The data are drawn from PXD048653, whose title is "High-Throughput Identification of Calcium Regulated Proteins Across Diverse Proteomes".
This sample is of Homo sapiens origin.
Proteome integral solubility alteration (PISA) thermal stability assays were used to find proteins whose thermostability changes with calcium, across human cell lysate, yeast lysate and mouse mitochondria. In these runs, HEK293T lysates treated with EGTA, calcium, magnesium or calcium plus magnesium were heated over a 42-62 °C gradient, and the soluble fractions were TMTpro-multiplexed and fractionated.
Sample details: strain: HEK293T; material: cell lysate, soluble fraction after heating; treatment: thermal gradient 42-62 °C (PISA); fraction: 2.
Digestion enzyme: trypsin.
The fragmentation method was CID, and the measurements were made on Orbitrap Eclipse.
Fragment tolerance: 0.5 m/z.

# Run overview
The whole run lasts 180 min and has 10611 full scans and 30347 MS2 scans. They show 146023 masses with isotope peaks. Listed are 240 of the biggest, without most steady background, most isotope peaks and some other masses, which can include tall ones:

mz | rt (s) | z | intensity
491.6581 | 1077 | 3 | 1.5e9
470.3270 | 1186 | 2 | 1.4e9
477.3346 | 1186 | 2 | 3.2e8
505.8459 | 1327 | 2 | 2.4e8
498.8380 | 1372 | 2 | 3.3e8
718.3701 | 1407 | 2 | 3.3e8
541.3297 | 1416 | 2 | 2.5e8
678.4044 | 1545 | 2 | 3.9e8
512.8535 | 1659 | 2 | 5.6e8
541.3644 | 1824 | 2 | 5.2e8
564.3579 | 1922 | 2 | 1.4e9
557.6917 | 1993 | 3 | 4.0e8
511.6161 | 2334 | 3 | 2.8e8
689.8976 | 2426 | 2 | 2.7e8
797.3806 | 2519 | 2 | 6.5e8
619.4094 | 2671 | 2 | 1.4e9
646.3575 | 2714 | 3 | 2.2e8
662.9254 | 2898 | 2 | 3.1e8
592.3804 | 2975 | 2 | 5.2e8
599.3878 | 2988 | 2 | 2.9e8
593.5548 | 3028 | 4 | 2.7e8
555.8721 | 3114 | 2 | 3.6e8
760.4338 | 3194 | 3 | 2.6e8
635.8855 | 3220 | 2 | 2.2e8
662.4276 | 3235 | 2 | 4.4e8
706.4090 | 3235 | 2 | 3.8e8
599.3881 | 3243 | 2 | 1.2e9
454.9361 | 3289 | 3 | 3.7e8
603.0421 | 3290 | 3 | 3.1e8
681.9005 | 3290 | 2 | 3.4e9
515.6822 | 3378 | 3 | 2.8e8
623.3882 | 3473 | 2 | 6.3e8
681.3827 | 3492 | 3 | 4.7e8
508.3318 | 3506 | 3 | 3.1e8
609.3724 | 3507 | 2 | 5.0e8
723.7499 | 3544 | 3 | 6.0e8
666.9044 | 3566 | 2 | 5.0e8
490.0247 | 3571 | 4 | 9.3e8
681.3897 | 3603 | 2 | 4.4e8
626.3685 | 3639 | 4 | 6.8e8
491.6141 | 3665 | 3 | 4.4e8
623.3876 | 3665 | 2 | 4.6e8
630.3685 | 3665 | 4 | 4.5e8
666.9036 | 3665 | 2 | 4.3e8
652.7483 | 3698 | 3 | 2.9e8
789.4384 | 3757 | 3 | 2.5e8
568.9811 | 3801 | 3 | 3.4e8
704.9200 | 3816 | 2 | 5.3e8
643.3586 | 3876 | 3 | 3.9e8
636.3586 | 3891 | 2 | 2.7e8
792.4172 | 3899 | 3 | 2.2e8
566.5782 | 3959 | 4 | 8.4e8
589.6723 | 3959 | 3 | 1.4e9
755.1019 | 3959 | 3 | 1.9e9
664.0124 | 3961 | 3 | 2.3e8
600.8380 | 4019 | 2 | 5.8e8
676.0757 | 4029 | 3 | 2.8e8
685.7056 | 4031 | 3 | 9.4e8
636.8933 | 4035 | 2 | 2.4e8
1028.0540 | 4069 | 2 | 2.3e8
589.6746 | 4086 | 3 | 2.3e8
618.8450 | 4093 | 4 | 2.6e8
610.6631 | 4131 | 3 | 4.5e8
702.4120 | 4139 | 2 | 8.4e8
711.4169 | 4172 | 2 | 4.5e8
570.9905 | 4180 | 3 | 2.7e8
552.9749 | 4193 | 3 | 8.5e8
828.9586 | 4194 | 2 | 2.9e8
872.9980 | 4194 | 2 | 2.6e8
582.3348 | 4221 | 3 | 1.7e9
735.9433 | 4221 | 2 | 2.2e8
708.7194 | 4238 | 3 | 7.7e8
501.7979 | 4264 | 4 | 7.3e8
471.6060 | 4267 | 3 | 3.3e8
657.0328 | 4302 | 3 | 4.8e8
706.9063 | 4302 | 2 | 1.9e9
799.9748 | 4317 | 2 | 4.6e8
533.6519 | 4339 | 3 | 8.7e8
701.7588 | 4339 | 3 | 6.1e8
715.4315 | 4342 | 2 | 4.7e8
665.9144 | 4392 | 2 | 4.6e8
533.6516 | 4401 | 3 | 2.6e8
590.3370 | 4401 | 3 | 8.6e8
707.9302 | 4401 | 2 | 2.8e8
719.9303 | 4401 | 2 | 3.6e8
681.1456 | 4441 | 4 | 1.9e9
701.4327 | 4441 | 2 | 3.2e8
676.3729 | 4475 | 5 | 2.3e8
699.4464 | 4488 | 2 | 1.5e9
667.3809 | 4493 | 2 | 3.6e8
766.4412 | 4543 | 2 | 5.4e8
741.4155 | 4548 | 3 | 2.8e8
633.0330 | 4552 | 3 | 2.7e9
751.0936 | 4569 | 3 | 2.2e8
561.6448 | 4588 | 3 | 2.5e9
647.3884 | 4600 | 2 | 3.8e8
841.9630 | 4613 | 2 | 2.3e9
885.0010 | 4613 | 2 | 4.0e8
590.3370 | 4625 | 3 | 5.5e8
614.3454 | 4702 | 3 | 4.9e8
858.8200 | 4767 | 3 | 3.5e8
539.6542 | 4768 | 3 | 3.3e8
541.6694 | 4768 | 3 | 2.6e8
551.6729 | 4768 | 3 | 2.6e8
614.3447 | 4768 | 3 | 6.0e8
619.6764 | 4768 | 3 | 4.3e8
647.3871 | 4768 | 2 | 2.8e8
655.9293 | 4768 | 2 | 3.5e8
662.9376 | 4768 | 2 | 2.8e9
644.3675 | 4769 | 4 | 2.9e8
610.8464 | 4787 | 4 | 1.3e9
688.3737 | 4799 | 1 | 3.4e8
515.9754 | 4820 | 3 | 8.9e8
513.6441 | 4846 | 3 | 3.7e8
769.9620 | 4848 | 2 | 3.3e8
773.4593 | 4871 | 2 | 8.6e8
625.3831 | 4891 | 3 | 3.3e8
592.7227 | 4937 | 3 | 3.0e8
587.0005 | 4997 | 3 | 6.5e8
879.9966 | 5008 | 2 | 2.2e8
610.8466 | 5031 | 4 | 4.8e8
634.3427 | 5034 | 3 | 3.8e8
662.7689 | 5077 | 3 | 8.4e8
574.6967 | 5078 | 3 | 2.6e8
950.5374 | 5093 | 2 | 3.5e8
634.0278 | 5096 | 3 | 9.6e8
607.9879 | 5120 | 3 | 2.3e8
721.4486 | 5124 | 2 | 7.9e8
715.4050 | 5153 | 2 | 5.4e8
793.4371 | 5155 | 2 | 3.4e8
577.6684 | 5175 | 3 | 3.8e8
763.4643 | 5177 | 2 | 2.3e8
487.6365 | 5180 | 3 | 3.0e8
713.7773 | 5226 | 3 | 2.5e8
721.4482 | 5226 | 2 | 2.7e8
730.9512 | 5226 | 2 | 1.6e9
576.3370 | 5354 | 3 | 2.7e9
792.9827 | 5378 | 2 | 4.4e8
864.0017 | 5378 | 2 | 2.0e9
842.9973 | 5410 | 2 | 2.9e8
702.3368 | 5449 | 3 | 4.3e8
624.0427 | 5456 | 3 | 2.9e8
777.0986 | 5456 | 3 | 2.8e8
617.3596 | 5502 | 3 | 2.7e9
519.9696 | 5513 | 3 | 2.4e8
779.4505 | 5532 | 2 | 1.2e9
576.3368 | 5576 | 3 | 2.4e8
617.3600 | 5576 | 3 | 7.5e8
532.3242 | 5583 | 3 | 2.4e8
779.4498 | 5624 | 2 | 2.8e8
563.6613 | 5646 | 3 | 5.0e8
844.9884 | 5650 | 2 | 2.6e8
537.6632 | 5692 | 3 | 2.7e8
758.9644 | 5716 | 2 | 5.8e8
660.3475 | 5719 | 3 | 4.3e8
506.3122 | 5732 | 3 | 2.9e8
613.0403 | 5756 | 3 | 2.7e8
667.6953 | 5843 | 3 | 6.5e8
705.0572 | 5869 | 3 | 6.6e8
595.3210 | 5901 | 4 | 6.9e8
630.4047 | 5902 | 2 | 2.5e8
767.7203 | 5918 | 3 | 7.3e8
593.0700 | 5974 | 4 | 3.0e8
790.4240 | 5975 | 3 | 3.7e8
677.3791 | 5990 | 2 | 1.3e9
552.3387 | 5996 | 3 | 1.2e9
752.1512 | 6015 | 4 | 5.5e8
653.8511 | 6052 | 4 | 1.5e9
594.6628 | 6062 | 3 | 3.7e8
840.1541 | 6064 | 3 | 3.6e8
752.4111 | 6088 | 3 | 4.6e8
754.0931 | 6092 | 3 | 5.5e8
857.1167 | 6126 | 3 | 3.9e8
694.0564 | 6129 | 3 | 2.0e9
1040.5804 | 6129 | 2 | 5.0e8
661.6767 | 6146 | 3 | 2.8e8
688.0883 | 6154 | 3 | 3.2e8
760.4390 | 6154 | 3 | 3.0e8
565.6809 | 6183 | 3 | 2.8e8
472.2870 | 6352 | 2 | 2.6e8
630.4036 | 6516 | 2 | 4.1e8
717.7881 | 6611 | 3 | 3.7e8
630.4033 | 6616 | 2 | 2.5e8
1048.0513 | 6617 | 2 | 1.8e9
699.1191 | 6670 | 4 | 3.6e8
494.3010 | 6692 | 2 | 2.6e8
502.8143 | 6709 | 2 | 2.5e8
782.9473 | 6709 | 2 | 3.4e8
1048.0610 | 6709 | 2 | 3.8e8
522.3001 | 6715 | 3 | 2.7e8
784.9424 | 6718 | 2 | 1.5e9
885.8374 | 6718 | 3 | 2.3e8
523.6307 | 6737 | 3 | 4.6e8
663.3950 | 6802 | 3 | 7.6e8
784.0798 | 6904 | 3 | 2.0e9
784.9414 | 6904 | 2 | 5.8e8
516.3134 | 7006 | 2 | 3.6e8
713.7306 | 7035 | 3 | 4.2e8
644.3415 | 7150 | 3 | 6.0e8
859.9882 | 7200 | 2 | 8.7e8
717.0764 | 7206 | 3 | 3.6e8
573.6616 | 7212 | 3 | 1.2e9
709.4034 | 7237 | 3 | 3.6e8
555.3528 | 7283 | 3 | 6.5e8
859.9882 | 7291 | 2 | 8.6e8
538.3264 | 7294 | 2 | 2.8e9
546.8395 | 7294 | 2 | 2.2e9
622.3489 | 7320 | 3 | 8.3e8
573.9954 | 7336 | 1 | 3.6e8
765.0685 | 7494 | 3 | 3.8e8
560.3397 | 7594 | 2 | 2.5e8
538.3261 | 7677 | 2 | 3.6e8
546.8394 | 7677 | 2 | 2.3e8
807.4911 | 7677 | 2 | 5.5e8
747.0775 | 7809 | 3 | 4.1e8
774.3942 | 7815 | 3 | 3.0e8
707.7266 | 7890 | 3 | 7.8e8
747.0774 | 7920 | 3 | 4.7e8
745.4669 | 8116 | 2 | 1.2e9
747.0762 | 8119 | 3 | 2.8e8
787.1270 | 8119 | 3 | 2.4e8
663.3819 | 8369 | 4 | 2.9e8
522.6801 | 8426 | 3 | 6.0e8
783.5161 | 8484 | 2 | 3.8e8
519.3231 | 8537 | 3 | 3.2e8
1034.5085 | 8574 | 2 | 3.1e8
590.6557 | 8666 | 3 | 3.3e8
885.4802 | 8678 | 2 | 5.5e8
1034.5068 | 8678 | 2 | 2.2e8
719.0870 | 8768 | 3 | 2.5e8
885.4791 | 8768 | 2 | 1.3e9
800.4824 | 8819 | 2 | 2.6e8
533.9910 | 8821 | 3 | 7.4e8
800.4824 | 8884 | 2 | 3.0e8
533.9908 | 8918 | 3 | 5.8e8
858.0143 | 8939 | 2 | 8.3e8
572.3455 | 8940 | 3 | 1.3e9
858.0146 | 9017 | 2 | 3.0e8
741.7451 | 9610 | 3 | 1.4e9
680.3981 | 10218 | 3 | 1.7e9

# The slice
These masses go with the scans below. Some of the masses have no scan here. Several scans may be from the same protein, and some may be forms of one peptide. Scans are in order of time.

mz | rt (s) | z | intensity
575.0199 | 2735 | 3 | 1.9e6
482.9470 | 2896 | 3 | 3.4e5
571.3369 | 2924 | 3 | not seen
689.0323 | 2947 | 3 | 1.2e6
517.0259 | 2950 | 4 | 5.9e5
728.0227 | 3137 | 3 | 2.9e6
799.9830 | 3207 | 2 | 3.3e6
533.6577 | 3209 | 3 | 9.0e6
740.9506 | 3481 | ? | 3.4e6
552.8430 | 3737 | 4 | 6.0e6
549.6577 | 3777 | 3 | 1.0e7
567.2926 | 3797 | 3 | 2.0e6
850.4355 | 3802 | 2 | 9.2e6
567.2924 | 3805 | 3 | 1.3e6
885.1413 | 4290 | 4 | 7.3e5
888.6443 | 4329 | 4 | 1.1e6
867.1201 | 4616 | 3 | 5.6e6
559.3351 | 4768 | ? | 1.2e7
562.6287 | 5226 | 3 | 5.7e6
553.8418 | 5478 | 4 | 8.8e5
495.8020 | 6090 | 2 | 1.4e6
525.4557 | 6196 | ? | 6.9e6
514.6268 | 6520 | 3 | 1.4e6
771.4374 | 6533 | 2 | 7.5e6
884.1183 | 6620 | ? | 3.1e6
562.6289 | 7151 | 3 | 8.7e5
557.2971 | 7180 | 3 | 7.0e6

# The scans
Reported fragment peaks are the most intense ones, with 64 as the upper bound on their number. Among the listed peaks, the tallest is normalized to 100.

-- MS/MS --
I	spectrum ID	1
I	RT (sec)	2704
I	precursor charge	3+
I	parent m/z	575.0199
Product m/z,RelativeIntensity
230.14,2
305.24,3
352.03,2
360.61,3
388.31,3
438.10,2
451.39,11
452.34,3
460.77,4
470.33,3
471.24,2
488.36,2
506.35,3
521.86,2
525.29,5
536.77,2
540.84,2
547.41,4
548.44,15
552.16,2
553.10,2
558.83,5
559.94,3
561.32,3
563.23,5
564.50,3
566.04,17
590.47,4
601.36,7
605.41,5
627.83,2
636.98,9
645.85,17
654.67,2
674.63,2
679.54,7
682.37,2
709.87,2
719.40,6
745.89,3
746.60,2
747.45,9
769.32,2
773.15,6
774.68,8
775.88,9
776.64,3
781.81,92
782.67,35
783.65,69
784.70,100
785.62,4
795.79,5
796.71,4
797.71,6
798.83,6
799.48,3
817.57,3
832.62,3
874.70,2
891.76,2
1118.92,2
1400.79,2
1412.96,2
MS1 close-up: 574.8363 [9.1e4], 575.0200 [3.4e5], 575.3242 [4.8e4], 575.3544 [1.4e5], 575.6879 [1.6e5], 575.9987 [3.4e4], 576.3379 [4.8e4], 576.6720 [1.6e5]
Matched peaks: y1 (451.39), y1 M+1 (452.34), b2-18 (488.36), b2 (506.35), b8(2+) (558.83), y2-17 (590.47), b3 (605.41), b9(2+) (636.98), b4 (719.40), y4-17 (817.57), b5 (832.62), y5 (891.76), y7 (1118.92)
Potential peptides:
- [TMTpro]-SNVNIGNLRK[TMTpro] [good]
Source protein: Phosphatidylinositide phosphatase SAC2 (INPP5F, Q9Y2H2)

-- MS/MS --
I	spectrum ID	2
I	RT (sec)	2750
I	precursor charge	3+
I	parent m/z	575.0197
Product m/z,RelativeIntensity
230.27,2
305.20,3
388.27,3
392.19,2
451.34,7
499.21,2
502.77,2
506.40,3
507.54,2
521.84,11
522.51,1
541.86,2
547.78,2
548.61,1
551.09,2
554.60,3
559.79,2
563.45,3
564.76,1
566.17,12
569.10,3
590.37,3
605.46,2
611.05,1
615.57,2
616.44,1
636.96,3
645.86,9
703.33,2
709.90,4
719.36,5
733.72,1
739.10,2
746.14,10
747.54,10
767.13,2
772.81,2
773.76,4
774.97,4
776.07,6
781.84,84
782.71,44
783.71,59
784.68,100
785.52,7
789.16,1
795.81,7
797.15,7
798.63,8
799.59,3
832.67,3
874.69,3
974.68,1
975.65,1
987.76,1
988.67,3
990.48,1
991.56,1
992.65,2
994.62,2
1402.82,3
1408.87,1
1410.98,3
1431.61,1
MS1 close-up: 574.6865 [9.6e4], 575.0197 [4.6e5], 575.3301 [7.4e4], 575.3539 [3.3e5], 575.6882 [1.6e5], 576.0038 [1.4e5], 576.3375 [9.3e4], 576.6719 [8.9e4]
The same precursor as scan 1. Shared peaks include that scan's b2, b3, b4, b5, b9(2+) and y1.
Matched peaks: y1 (451.34), b2 (506.40), y7(2+) (559.79), y2-17 (590.37), b3 (605.46), b9(2+) (636.96), b4 (719.36), b5 (832.67)
Potential peptides:
- [TMTpro]-SNVNIGNLRK[TMTpro] [good]
Source protein: Phosphatidylinositide phosphatase SAC2 (INPP5F, Q9Y2H2)

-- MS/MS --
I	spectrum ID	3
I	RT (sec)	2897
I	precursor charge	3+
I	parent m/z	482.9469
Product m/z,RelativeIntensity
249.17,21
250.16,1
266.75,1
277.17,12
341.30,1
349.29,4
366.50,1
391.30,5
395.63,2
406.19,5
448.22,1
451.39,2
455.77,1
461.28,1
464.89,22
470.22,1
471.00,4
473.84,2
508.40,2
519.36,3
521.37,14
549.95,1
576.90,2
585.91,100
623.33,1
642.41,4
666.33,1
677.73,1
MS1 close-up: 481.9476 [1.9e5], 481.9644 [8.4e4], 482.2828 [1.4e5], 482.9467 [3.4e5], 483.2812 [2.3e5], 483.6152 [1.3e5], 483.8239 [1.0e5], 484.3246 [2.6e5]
Matched peaks: a2 (249.17), b2 (277.17), y3 (349.29), b3 (406.19), y5(2+) (464.89), b4 (519.36), y6(2+) (521.37), y7-18(2+) (576.90), y7(2+) (585.91), y8(2+) (642.41)
Potential peptides:
- YIEIFK[TMTpro]SSR [firm]
Source protein: Heterogeneous nuclear ribonucleoprotein H (HNRNPH1, P31943) (or a close relative)

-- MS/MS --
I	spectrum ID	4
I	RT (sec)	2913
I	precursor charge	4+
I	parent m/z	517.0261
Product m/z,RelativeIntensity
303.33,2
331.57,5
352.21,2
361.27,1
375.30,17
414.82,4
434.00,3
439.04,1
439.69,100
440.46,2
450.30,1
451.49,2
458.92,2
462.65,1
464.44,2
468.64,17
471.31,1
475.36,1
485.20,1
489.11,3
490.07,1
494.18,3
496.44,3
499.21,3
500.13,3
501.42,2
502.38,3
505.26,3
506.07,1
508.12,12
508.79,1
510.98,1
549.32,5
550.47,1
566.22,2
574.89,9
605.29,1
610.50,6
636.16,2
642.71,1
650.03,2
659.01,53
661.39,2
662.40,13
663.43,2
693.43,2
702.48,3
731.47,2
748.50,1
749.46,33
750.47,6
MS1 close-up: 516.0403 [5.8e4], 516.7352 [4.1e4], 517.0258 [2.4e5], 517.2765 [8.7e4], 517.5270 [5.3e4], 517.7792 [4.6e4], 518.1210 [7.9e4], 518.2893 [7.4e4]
Matched peaks: y4(2+) or b4(2+) (375.30), y9(3+) (439.69), y10(3+) (468.64), y6(2+) (501.42), b2 (549.32), b2 M+1 (550.47), y7(2+) (574.89), y8(2+) (610.50), y9(2+) or b9(2+) (659.01), y3 or b3 (662.40), y4 or b4 (749.46)
Potential peptides:
- [TMTpro]-EDLSPAFDHSPNK[TMTpro] [firm]
Source protein: Tyrosine-protein phosphatase non-receptor type 2 (PTPN2, P17706)

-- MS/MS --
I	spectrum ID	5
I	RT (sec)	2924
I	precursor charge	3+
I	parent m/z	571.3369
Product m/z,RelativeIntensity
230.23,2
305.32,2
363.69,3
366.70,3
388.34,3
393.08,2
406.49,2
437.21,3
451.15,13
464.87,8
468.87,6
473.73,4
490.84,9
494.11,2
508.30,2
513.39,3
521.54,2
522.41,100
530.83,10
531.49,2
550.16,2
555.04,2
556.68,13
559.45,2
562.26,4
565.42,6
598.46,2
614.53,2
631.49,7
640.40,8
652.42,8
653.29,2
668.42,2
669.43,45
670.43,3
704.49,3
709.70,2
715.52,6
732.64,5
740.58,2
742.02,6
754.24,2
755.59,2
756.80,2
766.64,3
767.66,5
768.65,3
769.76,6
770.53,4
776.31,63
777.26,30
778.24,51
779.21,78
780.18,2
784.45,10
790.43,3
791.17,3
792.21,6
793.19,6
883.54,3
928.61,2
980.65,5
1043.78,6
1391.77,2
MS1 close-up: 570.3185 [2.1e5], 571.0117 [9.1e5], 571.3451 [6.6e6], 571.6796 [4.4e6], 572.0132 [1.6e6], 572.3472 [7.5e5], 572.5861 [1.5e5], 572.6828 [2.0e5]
Matched peaks: b4(2+) (366.70), y1 (451.15), b6(2+) (464.87), y5(2+) (490.84), b7(2+) (522.41), b3-17 (614.53), y2-17 (652.42), y2-17 M+1 (653.29), y2 (669.43), y2 M+1 (670.43), b4-17 (715.52), b4 (732.64), y3 (784.45), y4 (883.54), b6 (928.61), y5 (980.65), b7 (1043.78)
Potential peptides:
- [TMTpro]-RVATPVDW[Dioxidation]K[TMTpro] [good]
Source protein: Peroxiredoxin-6 (PRDX6, P30041)

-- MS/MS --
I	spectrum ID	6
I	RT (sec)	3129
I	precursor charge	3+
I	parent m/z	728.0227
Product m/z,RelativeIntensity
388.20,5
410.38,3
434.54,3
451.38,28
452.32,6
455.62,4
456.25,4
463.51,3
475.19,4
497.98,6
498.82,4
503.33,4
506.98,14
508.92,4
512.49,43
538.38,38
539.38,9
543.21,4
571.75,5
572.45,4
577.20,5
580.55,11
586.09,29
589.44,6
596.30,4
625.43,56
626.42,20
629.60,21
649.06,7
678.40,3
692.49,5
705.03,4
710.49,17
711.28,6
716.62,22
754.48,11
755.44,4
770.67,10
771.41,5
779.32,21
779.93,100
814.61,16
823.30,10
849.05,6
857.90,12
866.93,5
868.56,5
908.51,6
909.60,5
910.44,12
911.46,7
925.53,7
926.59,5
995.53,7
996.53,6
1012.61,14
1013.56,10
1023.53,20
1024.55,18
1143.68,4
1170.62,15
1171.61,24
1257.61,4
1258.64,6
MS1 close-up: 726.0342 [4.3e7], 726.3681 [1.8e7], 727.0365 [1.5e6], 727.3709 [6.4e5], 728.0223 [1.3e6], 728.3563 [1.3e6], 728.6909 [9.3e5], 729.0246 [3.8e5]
Matched peaks: y1 (451.38), y1 M+1 (452.32), y7(2+) (506.98), b6(2+) (512.49), y2 (538.38), y2 M+1 (539.38), y8(2+) (580.55), b7(2+) (586.09), y3 (625.43), y3 M+1 (626.42), b8(2+) (629.60), y4 (754.48), y4 M+1 (755.44), b11-18(2+) (770.67), b11(2+) (779.32), b12(2+) (823.30), y5 (868.56), y6-17 (908.51), b5 (910.44), b5 M+1 (911.46), y6 (925.53), y6 M+1 (926.59), y7 (1012.61), y7 M+1 (1013.56), b6 (1023.53), b7 (1170.62), b8 (1257.61)
Potential peptides:
- [TMTpro]-EDSC[Carbamidomethyl]NLFSGNESSK[TMTpro] [firm]
Source protein: Coiled-coil domain-containing protein 186 (CCDC186, Q7Z3E2)

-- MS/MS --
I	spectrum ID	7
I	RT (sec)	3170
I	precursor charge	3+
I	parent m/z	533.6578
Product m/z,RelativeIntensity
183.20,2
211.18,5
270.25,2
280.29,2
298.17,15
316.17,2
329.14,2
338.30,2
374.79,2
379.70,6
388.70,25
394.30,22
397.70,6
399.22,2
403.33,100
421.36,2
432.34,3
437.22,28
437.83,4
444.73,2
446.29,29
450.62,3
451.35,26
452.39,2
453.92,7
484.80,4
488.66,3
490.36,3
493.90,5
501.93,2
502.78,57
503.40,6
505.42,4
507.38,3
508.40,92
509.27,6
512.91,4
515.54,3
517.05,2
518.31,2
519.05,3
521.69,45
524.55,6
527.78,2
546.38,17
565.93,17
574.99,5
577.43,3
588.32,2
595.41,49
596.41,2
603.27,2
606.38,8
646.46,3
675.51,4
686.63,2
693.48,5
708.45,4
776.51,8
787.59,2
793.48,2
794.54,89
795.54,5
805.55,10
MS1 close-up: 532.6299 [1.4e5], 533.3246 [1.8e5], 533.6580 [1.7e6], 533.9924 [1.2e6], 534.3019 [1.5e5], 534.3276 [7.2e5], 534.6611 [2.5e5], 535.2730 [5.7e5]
Matched peaks: y3(2+) (298.17), b5-18(2+) (388.70), y5-18(2+) (394.30), y5(2+) (403.33), b6-18(2+) (437.22), b6(2+) (446.29), y1 (451.35), y1 M+1 (452.39), y6(2+) (453.92), y2-18 (490.36), b7(2+) (502.78), b2 (505.42), y2 (508.40), y2 M+1 (509.27), b8(2+) (546.38), b9-18(2+) (565.93), b9(2+) (574.99), y3-18 (577.43), y3 (595.41), y3 M+1 (596.41), b3 (606.38), b4-18 (675.51), b4 (693.48), y4 (708.45), b5-18 (776.51), b5 (794.54), b5 M+1 (795.54), y5 (805.55)
Potential peptides:
- [TMTpro]-SITSTPLSGK[TMTpro] [firm]
Source protein: Ankycorbin (RAI14, Q9P0K7)

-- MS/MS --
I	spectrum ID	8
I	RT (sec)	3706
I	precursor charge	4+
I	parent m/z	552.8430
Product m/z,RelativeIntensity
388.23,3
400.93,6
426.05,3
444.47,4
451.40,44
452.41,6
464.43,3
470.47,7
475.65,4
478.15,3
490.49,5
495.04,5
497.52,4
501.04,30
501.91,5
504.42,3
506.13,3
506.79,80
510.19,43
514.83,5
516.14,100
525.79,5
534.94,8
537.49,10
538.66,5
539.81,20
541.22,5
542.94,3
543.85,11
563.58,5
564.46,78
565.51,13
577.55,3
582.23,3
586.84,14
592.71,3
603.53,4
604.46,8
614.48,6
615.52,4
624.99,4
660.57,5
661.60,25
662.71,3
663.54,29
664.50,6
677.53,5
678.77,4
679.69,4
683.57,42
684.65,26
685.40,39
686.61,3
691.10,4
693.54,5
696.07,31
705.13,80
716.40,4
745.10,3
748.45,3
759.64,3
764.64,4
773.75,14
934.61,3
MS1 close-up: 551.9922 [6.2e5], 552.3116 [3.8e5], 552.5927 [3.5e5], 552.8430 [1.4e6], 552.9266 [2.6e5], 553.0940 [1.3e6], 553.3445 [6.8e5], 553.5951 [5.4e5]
Matched peaks: y1 (451.40), y1 M+1 (452.41), b8(3+) (516.14), y2 (564.46), y2 M+1 (565.51), b10(3+) (586.84), b5(2+) (604.46), b6(2+) (661.60), y3 (663.54), y3 M+1 (664.50), b7-18(2+) (696.07), b7(2+) (705.13), b8(2+) (773.75)
Potential peptides:
- [TMTpro]-LK[TMTpro]EDINSHVIK[TMTpro] [firm]
Source protein: Coiled-coil domain-containing protein 186 (CCDC186, Q7Z3E2)

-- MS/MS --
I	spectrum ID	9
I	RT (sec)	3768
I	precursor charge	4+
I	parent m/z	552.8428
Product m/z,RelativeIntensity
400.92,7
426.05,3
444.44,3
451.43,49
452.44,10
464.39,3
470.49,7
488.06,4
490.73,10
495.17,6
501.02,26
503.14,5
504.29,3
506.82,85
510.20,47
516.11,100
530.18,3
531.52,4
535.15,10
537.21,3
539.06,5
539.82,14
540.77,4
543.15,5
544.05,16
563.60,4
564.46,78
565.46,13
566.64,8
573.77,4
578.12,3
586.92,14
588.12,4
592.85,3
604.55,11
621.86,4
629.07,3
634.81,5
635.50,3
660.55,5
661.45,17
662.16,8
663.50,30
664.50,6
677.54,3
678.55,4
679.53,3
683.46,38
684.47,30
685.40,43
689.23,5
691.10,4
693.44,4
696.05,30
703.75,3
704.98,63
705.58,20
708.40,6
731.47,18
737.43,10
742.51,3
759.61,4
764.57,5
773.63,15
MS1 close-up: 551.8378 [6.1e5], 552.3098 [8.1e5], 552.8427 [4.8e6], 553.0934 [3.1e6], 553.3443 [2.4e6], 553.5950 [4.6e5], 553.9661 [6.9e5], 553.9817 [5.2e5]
The same precursor as scan 8. Shared peaks include that scan's b6(2+), b7(2+), b8(2+), b8(3+), b10(3+), y1, y2 and y3.
Matched peaks: y1 (451.43), y1 M+1 (452.44), b8(3+) (516.11), y2 (564.46), y2 M+1 (565.46), b10(3+) (586.92), b5(2+) (604.55), b6(2+) (661.45), y3 (663.50), y3 M+1 (664.50), b7(2+) (704.98), b8(2+) (773.63)
Potential peptides:
- [TMTpro]-LK[TMTpro]EDINSHVIK[TMTpro] [firm]
Source protein: Coiled-coil domain-containing protein 186 (CCDC186, Q7Z3E2)

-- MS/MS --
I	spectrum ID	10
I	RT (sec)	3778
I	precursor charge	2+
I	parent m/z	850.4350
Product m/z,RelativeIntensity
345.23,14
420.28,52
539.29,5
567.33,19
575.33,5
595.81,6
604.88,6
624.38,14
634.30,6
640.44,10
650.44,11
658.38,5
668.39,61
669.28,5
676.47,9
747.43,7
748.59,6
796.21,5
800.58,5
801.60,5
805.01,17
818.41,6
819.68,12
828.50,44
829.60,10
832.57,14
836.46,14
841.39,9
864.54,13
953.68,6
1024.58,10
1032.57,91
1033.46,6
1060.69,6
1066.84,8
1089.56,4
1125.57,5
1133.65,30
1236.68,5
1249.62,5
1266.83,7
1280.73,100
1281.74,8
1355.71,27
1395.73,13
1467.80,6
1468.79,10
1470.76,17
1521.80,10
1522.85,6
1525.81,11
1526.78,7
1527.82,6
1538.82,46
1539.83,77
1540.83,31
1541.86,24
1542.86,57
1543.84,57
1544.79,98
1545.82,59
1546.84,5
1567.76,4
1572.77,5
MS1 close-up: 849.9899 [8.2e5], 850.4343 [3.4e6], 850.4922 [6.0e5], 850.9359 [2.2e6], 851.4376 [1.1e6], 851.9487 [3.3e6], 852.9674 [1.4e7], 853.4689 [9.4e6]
Matched peaks: y3 (345.23), b1 (420.28), a2 (539.29), b2 (567.33), y5 (575.33), a3 (640.44), b3-18 (650.44), y6-18 (658.38), b3 (668.39), b3 M+1 (669.28), y6 (676.47), b4-18 (747.43), y7-18 (818.41), y7 (836.46), parent-18(2+) (841.39), b5 (864.54), b6 (1024.58), y9 (1032.57), y9 M+1 (1033.46), b7 (1125.57), y10 (1133.65), y11 (1280.73), y11 M+1 (1281.74), b9 (1355.71), b10 (1468.79), b11 (1525.81), b11 M+1 (1526.78)
Potential peptides:
- [TMTpro]-DFTPVC[Carbamidomethyl]TTELGR [firm]
Source protein: Peroxiredoxin-6 (PRDX6, P30041)

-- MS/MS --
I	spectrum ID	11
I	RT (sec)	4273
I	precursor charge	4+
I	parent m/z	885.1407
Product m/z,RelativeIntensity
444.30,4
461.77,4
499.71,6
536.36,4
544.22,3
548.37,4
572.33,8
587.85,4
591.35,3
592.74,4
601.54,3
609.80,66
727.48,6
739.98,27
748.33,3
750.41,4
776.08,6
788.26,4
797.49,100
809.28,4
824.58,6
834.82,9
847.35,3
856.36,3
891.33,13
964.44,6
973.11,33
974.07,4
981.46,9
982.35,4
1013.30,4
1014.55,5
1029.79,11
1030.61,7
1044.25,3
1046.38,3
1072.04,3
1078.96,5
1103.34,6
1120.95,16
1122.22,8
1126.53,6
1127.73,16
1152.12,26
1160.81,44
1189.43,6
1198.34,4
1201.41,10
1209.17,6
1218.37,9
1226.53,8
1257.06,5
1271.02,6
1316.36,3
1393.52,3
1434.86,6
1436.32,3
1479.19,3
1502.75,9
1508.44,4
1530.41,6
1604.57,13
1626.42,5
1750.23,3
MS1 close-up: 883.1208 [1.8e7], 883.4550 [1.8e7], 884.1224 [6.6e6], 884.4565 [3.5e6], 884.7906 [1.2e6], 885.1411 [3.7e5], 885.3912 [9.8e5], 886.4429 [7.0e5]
Matched peaks: y9(2+) (499.71), y11(2+) (609.80), b12(2+) (739.98), b13(2+) (797.49), b5 (809.28), y15(2+) (834.82), y16(2+) (891.33), y17(2+) (973.11), y9-17 (981.46), y9-17 M+1 (982.35), b9-17 (1126.53), b19(2+) (1160.81), y11-17 (1201.41), y11 (1218.37), y22(2+) (1226.53), y26(2+) (1393.52)
Potential peptides:
- [TMTpro]-RGAYGGGYGGYDDYNGYNDGYGFGSDRFGR [firm]
Source protein: Heterogeneous nuclear ribonucleoprotein H (HNRNPH1, P31943)

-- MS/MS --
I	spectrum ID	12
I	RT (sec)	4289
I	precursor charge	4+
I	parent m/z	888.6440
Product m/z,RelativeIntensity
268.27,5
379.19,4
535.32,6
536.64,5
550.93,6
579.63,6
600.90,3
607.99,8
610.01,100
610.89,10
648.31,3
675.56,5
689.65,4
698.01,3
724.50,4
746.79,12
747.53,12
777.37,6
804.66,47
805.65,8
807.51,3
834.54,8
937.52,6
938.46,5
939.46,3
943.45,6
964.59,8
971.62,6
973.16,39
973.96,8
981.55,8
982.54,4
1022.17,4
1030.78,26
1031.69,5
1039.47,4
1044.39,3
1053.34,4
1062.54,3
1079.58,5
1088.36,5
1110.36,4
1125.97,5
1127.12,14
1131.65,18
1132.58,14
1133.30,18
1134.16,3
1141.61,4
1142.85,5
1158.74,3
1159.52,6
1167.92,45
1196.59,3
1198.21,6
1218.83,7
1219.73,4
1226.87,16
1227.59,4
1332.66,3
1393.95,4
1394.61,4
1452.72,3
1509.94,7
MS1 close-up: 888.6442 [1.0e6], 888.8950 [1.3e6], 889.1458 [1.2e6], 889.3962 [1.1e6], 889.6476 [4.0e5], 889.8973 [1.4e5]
Relative to scan 11, the neutral mass is about 14.01 Da heavier. The peaks in common include scan 11's y11(2+), y15(2+), y17(2+) and y22(2+). Moved by the same mass, divided by the ion's charge: scan 11's b12(2+) to 746.79, b13(2+) to 804.66, b19(2+) to 1167.92.
Matched peaks: y4(2+) (268.27), y3 (379.19), y4 (535.32), b10(2+) (607.99), y11(2+) (610.01), y13(2+) (724.50), b12(2+) (746.79), y7-17 (777.37), b13(2+) (804.66), y15(2+) (834.54), b7 (937.52), b16(2+) (971.62), y17(2+) (973.16), y9-17 (981.55), y9-17 M+1 (982.54), y18(2+) (1030.78), b19(2+) (1167.92), y21(2+) (1198.21), y22(2+) (1226.87)
Potential peptides:
- [TMTpro]-R[Methyl]GAYGGGYGGYDDYNGYNDGYGFGSDRFGR [fair]
Source protein: Heterogeneous nuclear ribonucleoprotein H (HNRNPH1, P31943), if the peptide is right

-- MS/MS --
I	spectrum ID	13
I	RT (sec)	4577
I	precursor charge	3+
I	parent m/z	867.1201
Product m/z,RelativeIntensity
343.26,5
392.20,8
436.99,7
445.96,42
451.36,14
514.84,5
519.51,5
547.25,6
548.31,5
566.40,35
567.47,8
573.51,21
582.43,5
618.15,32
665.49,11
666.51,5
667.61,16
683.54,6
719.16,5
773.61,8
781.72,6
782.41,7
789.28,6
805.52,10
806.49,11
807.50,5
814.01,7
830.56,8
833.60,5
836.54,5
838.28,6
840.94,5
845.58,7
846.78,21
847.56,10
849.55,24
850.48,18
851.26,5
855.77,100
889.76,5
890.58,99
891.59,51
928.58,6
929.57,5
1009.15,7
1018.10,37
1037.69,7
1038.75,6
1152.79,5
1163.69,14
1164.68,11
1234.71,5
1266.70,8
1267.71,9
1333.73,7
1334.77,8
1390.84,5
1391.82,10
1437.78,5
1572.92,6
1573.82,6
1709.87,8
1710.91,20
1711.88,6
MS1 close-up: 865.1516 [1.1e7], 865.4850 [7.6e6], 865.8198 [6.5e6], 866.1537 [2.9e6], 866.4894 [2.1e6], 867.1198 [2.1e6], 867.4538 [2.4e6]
Matched peaks: b1 (392.20), y5(2+) or b6(2+) (445.96), y1 (451.36), y6(2+) (519.51), y2 (566.40), y2 M+1 (567.47), b9-18(2+) (573.51), b9(2+) (582.43), b10(2+) (618.15), y3 (665.49), y3 M+1 (666.51), b11(2+) (667.61), y9(2+) (683.54), y10(2+) (719.16), a5 (805.52), b5 (833.60), y13-18(2+) or b14-18(2+) (846.78), y13(2+) or b14(2+) (855.77), y5 (890.58), y5 M+1 (891.59), y6 (1037.69), b9 (1163.69), b9 M+1 (1164.68), b10 (1234.71), y8 (1266.70), b11 (1333.73)
Potential peptides:
- [TMTpro]-SPENTGSSVAVDNFPQVDK[TMTpro] [firm]
Source protein: Coiled-coil domain-containing protein 186 (CCDC186, Q7Z3E2)

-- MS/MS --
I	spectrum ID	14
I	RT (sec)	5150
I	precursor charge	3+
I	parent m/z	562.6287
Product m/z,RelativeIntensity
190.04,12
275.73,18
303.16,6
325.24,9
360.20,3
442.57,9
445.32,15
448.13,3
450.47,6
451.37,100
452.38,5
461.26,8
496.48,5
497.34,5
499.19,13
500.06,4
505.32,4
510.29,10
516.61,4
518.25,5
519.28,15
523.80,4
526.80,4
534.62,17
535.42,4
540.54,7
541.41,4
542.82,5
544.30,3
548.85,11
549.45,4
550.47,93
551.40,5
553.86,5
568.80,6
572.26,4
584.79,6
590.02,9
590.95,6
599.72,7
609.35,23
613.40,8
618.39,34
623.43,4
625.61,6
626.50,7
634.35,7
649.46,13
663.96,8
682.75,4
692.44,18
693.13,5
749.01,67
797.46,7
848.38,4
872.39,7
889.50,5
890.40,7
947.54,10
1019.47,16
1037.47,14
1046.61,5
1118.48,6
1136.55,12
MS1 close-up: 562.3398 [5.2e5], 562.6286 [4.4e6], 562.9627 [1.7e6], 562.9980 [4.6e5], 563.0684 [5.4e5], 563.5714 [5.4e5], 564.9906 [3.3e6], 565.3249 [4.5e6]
Matched peaks: b1 (190.04), y2(2+) (275.73), b2 (303.16), y3(2+) (325.24), b3 (360.20), y1 (451.37), y1 M+1 (452.38), b4 (461.26), b10-18(2+) (510.29), b10(2+) (519.28), y8(2+) (548.85), y2 (550.47), y2 M+1 (551.40), b11(2+) (568.80), b5-18 (572.26), b12-18(2+) (609.35), y9(2+) (613.40), b12(2+) (618.39), y3 (649.46), y10(2+) (663.96), y11(2+) (692.44), y12(2+) (749.01), b9-18 (872.39), b9 (890.40), b10-18 (1019.47), b10 (1037.47), b11-18 (1118.48), b11 (1136.55)
Potential peptides:
- [Acetyl]-M[Oxidation]LGTEGGEGFVVK[TMTpro] [firm]
Source protein: Heterogeneous nuclear ribonucleoprotein H (HNRNPH1, P31943)

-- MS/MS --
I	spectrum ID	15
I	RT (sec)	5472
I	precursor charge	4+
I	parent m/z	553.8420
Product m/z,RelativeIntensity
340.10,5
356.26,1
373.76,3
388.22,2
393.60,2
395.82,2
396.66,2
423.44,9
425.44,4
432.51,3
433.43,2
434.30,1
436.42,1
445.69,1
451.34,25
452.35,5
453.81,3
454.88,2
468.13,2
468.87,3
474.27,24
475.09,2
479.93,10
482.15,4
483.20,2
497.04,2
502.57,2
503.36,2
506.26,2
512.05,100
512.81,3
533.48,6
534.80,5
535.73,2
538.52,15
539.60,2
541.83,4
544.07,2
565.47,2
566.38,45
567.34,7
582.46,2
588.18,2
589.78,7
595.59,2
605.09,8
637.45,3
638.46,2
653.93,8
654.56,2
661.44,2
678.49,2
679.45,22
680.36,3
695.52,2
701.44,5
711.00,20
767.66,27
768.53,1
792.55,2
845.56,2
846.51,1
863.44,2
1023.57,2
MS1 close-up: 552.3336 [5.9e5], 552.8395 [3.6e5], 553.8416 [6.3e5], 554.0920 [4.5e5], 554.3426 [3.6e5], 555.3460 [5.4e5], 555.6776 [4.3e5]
Matched peaks: y1 (451.34), y1 M+1 (452.35), y5(2+) (453.81), b3(2+) (468.87), b4(2+) (533.48), y2 (566.38), y2 M+1 (567.34), b6(2+) (653.93), y3 (679.45), y3 M+1 (680.36), b7(2+) (711.00), b8(2+) (767.66)
Potential peptides:
- [TMTpro]-QK[TMTpro]AEIQNLLDK[TMTpro] [firm]
Source protein: Coiled-coil domain-containing protein 186 (CCDC186, Q7Z3E2)

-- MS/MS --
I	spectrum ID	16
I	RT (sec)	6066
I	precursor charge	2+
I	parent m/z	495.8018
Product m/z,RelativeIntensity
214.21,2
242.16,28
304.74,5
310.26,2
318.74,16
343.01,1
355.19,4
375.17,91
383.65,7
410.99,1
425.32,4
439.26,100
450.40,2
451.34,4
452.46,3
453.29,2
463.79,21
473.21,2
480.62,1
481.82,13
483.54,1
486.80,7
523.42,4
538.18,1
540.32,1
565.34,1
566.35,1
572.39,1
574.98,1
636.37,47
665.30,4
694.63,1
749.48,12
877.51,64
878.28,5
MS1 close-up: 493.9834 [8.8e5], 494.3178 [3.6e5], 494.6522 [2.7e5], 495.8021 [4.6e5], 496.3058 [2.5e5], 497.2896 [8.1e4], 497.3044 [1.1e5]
Matched peaks: nothing assigned
Potential peptides: unidentified

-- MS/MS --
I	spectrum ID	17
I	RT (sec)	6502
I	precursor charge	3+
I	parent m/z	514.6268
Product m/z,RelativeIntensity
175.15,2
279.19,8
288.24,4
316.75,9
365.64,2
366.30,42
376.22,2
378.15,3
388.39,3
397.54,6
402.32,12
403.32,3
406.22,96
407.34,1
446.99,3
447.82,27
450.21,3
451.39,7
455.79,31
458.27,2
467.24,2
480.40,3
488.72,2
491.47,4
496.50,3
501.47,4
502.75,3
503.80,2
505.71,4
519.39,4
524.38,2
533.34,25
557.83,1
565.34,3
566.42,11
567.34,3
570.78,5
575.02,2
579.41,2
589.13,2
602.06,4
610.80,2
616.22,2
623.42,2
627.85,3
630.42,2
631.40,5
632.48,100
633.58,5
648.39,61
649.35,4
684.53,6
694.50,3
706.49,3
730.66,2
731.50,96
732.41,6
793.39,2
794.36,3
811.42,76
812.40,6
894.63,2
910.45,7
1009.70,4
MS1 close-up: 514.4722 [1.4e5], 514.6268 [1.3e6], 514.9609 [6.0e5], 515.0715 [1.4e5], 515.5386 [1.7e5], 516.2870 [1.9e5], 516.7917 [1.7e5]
Matched peaks: y2 (288.24), b3(2+) (316.75), b4(2+) (366.30), y3 (402.32), y3 M+1 (403.32), y6(2+) or b1 (406.22), b5(2+) (447.82), y7(2+) (455.79), a2 (491.47), b2-18 (501.47), b2 (519.39), y4 (533.34), b8(2+) (627.85), b3 (632.48), b3 M+1 (633.58), y5 (648.39), y5 M+1 (649.35), b9(2+) (684.53), b4 (731.50), b4 M+1 (732.41), y6-17 (794.36), y6 (811.42), y6 M+1 (812.40), b5 (894.63), y7 (910.45), b6 (1009.70)
Potential peptides:
- [TMTpro]-TLLVYDMNLR [firm]
Source protein: THO complex subunit 7 (THOC7, Q6I9Y2)

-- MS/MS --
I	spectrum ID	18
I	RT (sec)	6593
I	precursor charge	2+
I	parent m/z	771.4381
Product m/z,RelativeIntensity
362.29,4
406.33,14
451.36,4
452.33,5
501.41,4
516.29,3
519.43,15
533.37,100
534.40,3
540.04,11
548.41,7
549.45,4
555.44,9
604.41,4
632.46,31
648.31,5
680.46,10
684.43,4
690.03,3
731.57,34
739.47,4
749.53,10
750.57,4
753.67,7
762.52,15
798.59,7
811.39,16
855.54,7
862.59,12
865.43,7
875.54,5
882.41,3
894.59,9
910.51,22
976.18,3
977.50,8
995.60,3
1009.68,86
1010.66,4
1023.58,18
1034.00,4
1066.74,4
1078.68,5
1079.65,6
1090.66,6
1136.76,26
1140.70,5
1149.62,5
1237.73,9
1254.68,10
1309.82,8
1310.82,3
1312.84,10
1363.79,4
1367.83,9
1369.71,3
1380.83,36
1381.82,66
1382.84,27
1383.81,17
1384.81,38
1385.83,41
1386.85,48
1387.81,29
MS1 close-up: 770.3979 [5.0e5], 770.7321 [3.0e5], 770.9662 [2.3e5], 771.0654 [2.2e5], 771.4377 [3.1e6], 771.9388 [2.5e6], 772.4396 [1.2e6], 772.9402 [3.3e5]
Same neutral mass as scan 17, at another charge, but 2 min later. Recurring here: scan 17's b3, b4, b5, b6, y4, y5, y6 and y7.
Matched peaks: b1 (406.33), b2-18 (501.41), y4-17 (516.29), b2 (519.43), y4 (533.37), y4 M+1 (534.40), a3 (604.41), b3 (632.46), y5 (648.31), b4 (731.57), parent-18(2+) (762.52), y6 (811.39), b5 (894.59), y7 (910.51), b6 (1009.68), b6 M+1 (1010.66), y8 (1023.58), y9 (1136.76), b7 (1140.70), b8-17 (1237.73), b8 (1254.68), b9 (1367.83)
Potential peptides:
- [TMTpro]-TLLVYDMNLR [firm]
Source protein: THO complex subunit 7 (THOC7, Q6I9Y2)

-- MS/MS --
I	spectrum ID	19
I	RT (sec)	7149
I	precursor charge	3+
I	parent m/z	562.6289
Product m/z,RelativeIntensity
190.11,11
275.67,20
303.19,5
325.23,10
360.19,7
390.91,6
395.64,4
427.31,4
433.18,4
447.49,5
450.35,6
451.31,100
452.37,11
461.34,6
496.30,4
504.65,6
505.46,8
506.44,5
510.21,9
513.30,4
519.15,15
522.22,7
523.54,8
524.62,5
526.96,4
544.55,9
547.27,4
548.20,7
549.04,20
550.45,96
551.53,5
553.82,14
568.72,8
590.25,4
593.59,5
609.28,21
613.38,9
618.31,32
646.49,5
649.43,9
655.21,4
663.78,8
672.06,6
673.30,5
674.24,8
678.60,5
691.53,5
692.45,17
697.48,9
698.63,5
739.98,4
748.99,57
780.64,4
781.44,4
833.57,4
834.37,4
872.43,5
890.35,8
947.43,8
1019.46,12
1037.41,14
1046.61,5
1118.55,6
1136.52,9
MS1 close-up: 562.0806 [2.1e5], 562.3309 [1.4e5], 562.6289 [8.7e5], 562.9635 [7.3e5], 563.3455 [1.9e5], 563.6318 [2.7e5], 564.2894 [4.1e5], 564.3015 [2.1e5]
Same precursor as scan 14, but 33 min later. Shared peaks include scan 14's y2(2+), y3, y3(2+), y8(2+), y9(2+), y10(2+), y11(2+) and y12(2+).
Matched peaks: b1 (190.11), y2(2+) (275.67), b2 (303.19), y3(2+) (325.23), b3 (360.19), y5(2+) (427.31), y1 (451.31), y1 M+1 (452.37), b4 (461.34), b10-18(2+) (510.21), b10(2+) (519.15), y8(2+) (549.04), y2 (550.45), y2 M+1 (551.53), b11(2+) (568.72), b5 (590.25), b12-18(2+) (609.28), y9(2+) (613.38), b12(2+) (618.31), y3 (649.43), y10(2+) (663.78), y11(2+) (692.45), y12(2+) (748.99), b9 (890.35), b10-18 (1019.46), b10 (1037.41), b11 (1136.52)
Potential peptides:
- [Acetyl]-M[Oxidation]LGTEGGEGFVVK[TMTpro] [firm]
Source protein: Heterogeneous nuclear ribonucleoprotein H (HNRNPH1, P31943)

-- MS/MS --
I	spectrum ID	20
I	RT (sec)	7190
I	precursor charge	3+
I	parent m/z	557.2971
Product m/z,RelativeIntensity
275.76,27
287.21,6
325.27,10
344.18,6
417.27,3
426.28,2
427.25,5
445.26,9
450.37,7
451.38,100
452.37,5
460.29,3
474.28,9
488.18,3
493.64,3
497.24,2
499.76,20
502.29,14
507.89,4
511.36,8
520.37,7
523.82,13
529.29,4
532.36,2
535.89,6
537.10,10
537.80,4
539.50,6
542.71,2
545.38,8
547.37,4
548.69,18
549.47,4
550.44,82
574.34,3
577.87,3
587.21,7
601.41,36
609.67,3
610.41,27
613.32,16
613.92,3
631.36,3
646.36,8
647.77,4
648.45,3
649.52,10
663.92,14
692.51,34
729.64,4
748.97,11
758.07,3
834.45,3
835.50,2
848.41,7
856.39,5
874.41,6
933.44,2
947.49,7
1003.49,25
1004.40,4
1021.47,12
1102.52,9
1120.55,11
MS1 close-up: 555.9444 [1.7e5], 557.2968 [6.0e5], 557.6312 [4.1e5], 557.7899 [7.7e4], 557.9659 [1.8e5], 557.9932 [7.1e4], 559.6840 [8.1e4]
Compared with scan 14, the neutral mass is about 15.99 Da lighter. Shared peaks include scan 14's y2, y2(2+), y3, y3(2+), y8(2+), y10(2+), y11(2+) and y12(2+). Shifted by that mass: scan 14's b2 to 287.21, b3 to 344.18, b4 to 445.26, b9 to 874.41, b10 to 1021.47.
Matched peaks: y2(2+) (275.76), b2 (287.21), y3(2+) (325.27), b3 (344.18), a4 (417.27), b4 (445.26), y1 (451.38), y1 M+1 (452.37), b10-18(2+) (502.29), y7(2+) (520.37), y8(2+) (548.69), y2 (550.44), b5 (574.34), b12-18(2+) (601.41), b12(2+) (610.41), y9(2+) or b6-18 (613.32), b6 (631.36), y3 (649.52), y10(2+) (663.92), y11(2+) (692.51), y12(2+) (748.97), b9-18 (856.39), b9 (874.41), b10-18 (1003.49), b10-18 M+1 (1004.40), b10 (1021.47), b11-18 (1102.52), b11 (1120.55)
Potential peptides:
- [Acetyl]-MLGTEGGEGFVVK[TMTpro] [firm]
Source protein: Heterogeneous nuclear ribonucleoprotein H (HNRNPH1, P31943)

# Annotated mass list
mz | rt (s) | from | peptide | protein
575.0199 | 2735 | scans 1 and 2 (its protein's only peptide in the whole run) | [TMTpro]-SNVNIGNLRK[TMTpro] | INPP5F (rests on one peptide)
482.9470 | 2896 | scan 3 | YIEIFK[TMTpro]SSR | HNRNPH1 (or a close relative)
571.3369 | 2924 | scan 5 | [TMTpro]-RVATPVDW[Dioxidation]K[TMTpro] | PRDX6
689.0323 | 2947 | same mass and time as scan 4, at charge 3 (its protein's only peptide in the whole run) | [TMTpro]-EDLSPAFDHSPNK[TMTpro] | PTPN2 (rests on one peptide)
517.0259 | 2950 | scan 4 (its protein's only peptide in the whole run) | [TMTpro]-EDLSPAFDHSPNK[TMTpro] | PTPN2 (rests on one peptide)
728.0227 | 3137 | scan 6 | [TMTpro]-EDSC[Carbamidomethyl]NLFSGNESSK[TMTpro] | CCDC186
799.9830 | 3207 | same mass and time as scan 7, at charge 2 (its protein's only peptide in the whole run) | [TMTpro]-SITSTPLSGK[TMTpro] | RAI14 (rests on one peptide)
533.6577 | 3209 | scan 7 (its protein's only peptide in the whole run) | [TMTpro]-SITSTPLSGK[TMTpro] | RAI14 (rests on one peptide)
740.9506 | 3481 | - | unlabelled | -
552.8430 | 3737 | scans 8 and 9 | [TMTpro]-LK[TMTpro]EDINSHVIK[TMTpro] | CCDC186
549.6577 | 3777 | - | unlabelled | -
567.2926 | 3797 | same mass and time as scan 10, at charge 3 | [TMTpro]-DFTPVC[Carbamidomethyl]TTELGR | PRDX6
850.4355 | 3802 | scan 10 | [TMTpro]-DFTPVC[Carbamidomethyl]TTELGR | PRDX6
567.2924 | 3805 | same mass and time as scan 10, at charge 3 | [TMTpro]-DFTPVC[Carbamidomethyl]TTELGR | PRDX6
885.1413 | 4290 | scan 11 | [TMTpro]-RGAYGGGYGGYDDYNGYNDGYGFGSDRFGR | HNRNPH1
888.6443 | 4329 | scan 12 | [TMTpro]-R[Methyl]GAYGGGYGGYDDYNGYNDGYGFGSDRFGR (uncertain) | HNRNPH1, if the peptide is right
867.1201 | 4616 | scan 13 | [TMTpro]-SPENTGSSVAVDNFPQVDK[TMTpro] | CCDC186
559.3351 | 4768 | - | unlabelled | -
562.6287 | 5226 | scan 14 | [Acetyl]-M[Oxidation]LGTEGGEGFVVK[TMTpro] | HNRNPH1
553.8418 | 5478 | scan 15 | [TMTpro]-QK[TMTpro]AEIQNLLDK[TMTpro] | CCDC186
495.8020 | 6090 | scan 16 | unlabelled | -
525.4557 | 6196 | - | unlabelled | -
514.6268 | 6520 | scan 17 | [TMTpro]-TLLVYDMNLR | THOC7
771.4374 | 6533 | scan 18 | [TMTpro]-TLLVYDMNLR | THOC7
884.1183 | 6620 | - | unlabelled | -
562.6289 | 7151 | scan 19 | [Acetyl]-M[Oxidation]LGTEGGEGFVVK[TMTpro] | HNRNPH1
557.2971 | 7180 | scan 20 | [Acetyl]-MLGTEGGEGFVVK[TMTpro] | HNRNPH1

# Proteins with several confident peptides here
- Scans 3, 11, 14, 19 and 20: 3 peptides of Heterogeneous nuclear ribonucleoprotein H (HNRNPH1, P31943). These scans cover residues 2-14, 180-188 and 233-262 of its 449 residues. 1 of the peptides could also come from a close relative. Scan 12 may belong here too.
- Scans 5 and 10: 2 peptides of Peroxiredoxin-6 (PRDX6, P30041). These scans cover residues 42-53 and 174-182 of its 224 residues.
- Scans 6, 8, 9, 13 and 15: 4 peptides of Coiled-coil domain-containing protein 186 (CCDC186, Q7Z3E2). These scans cover residues 24-37, 381-391, 529-539 and 740-758 of its 898 residues.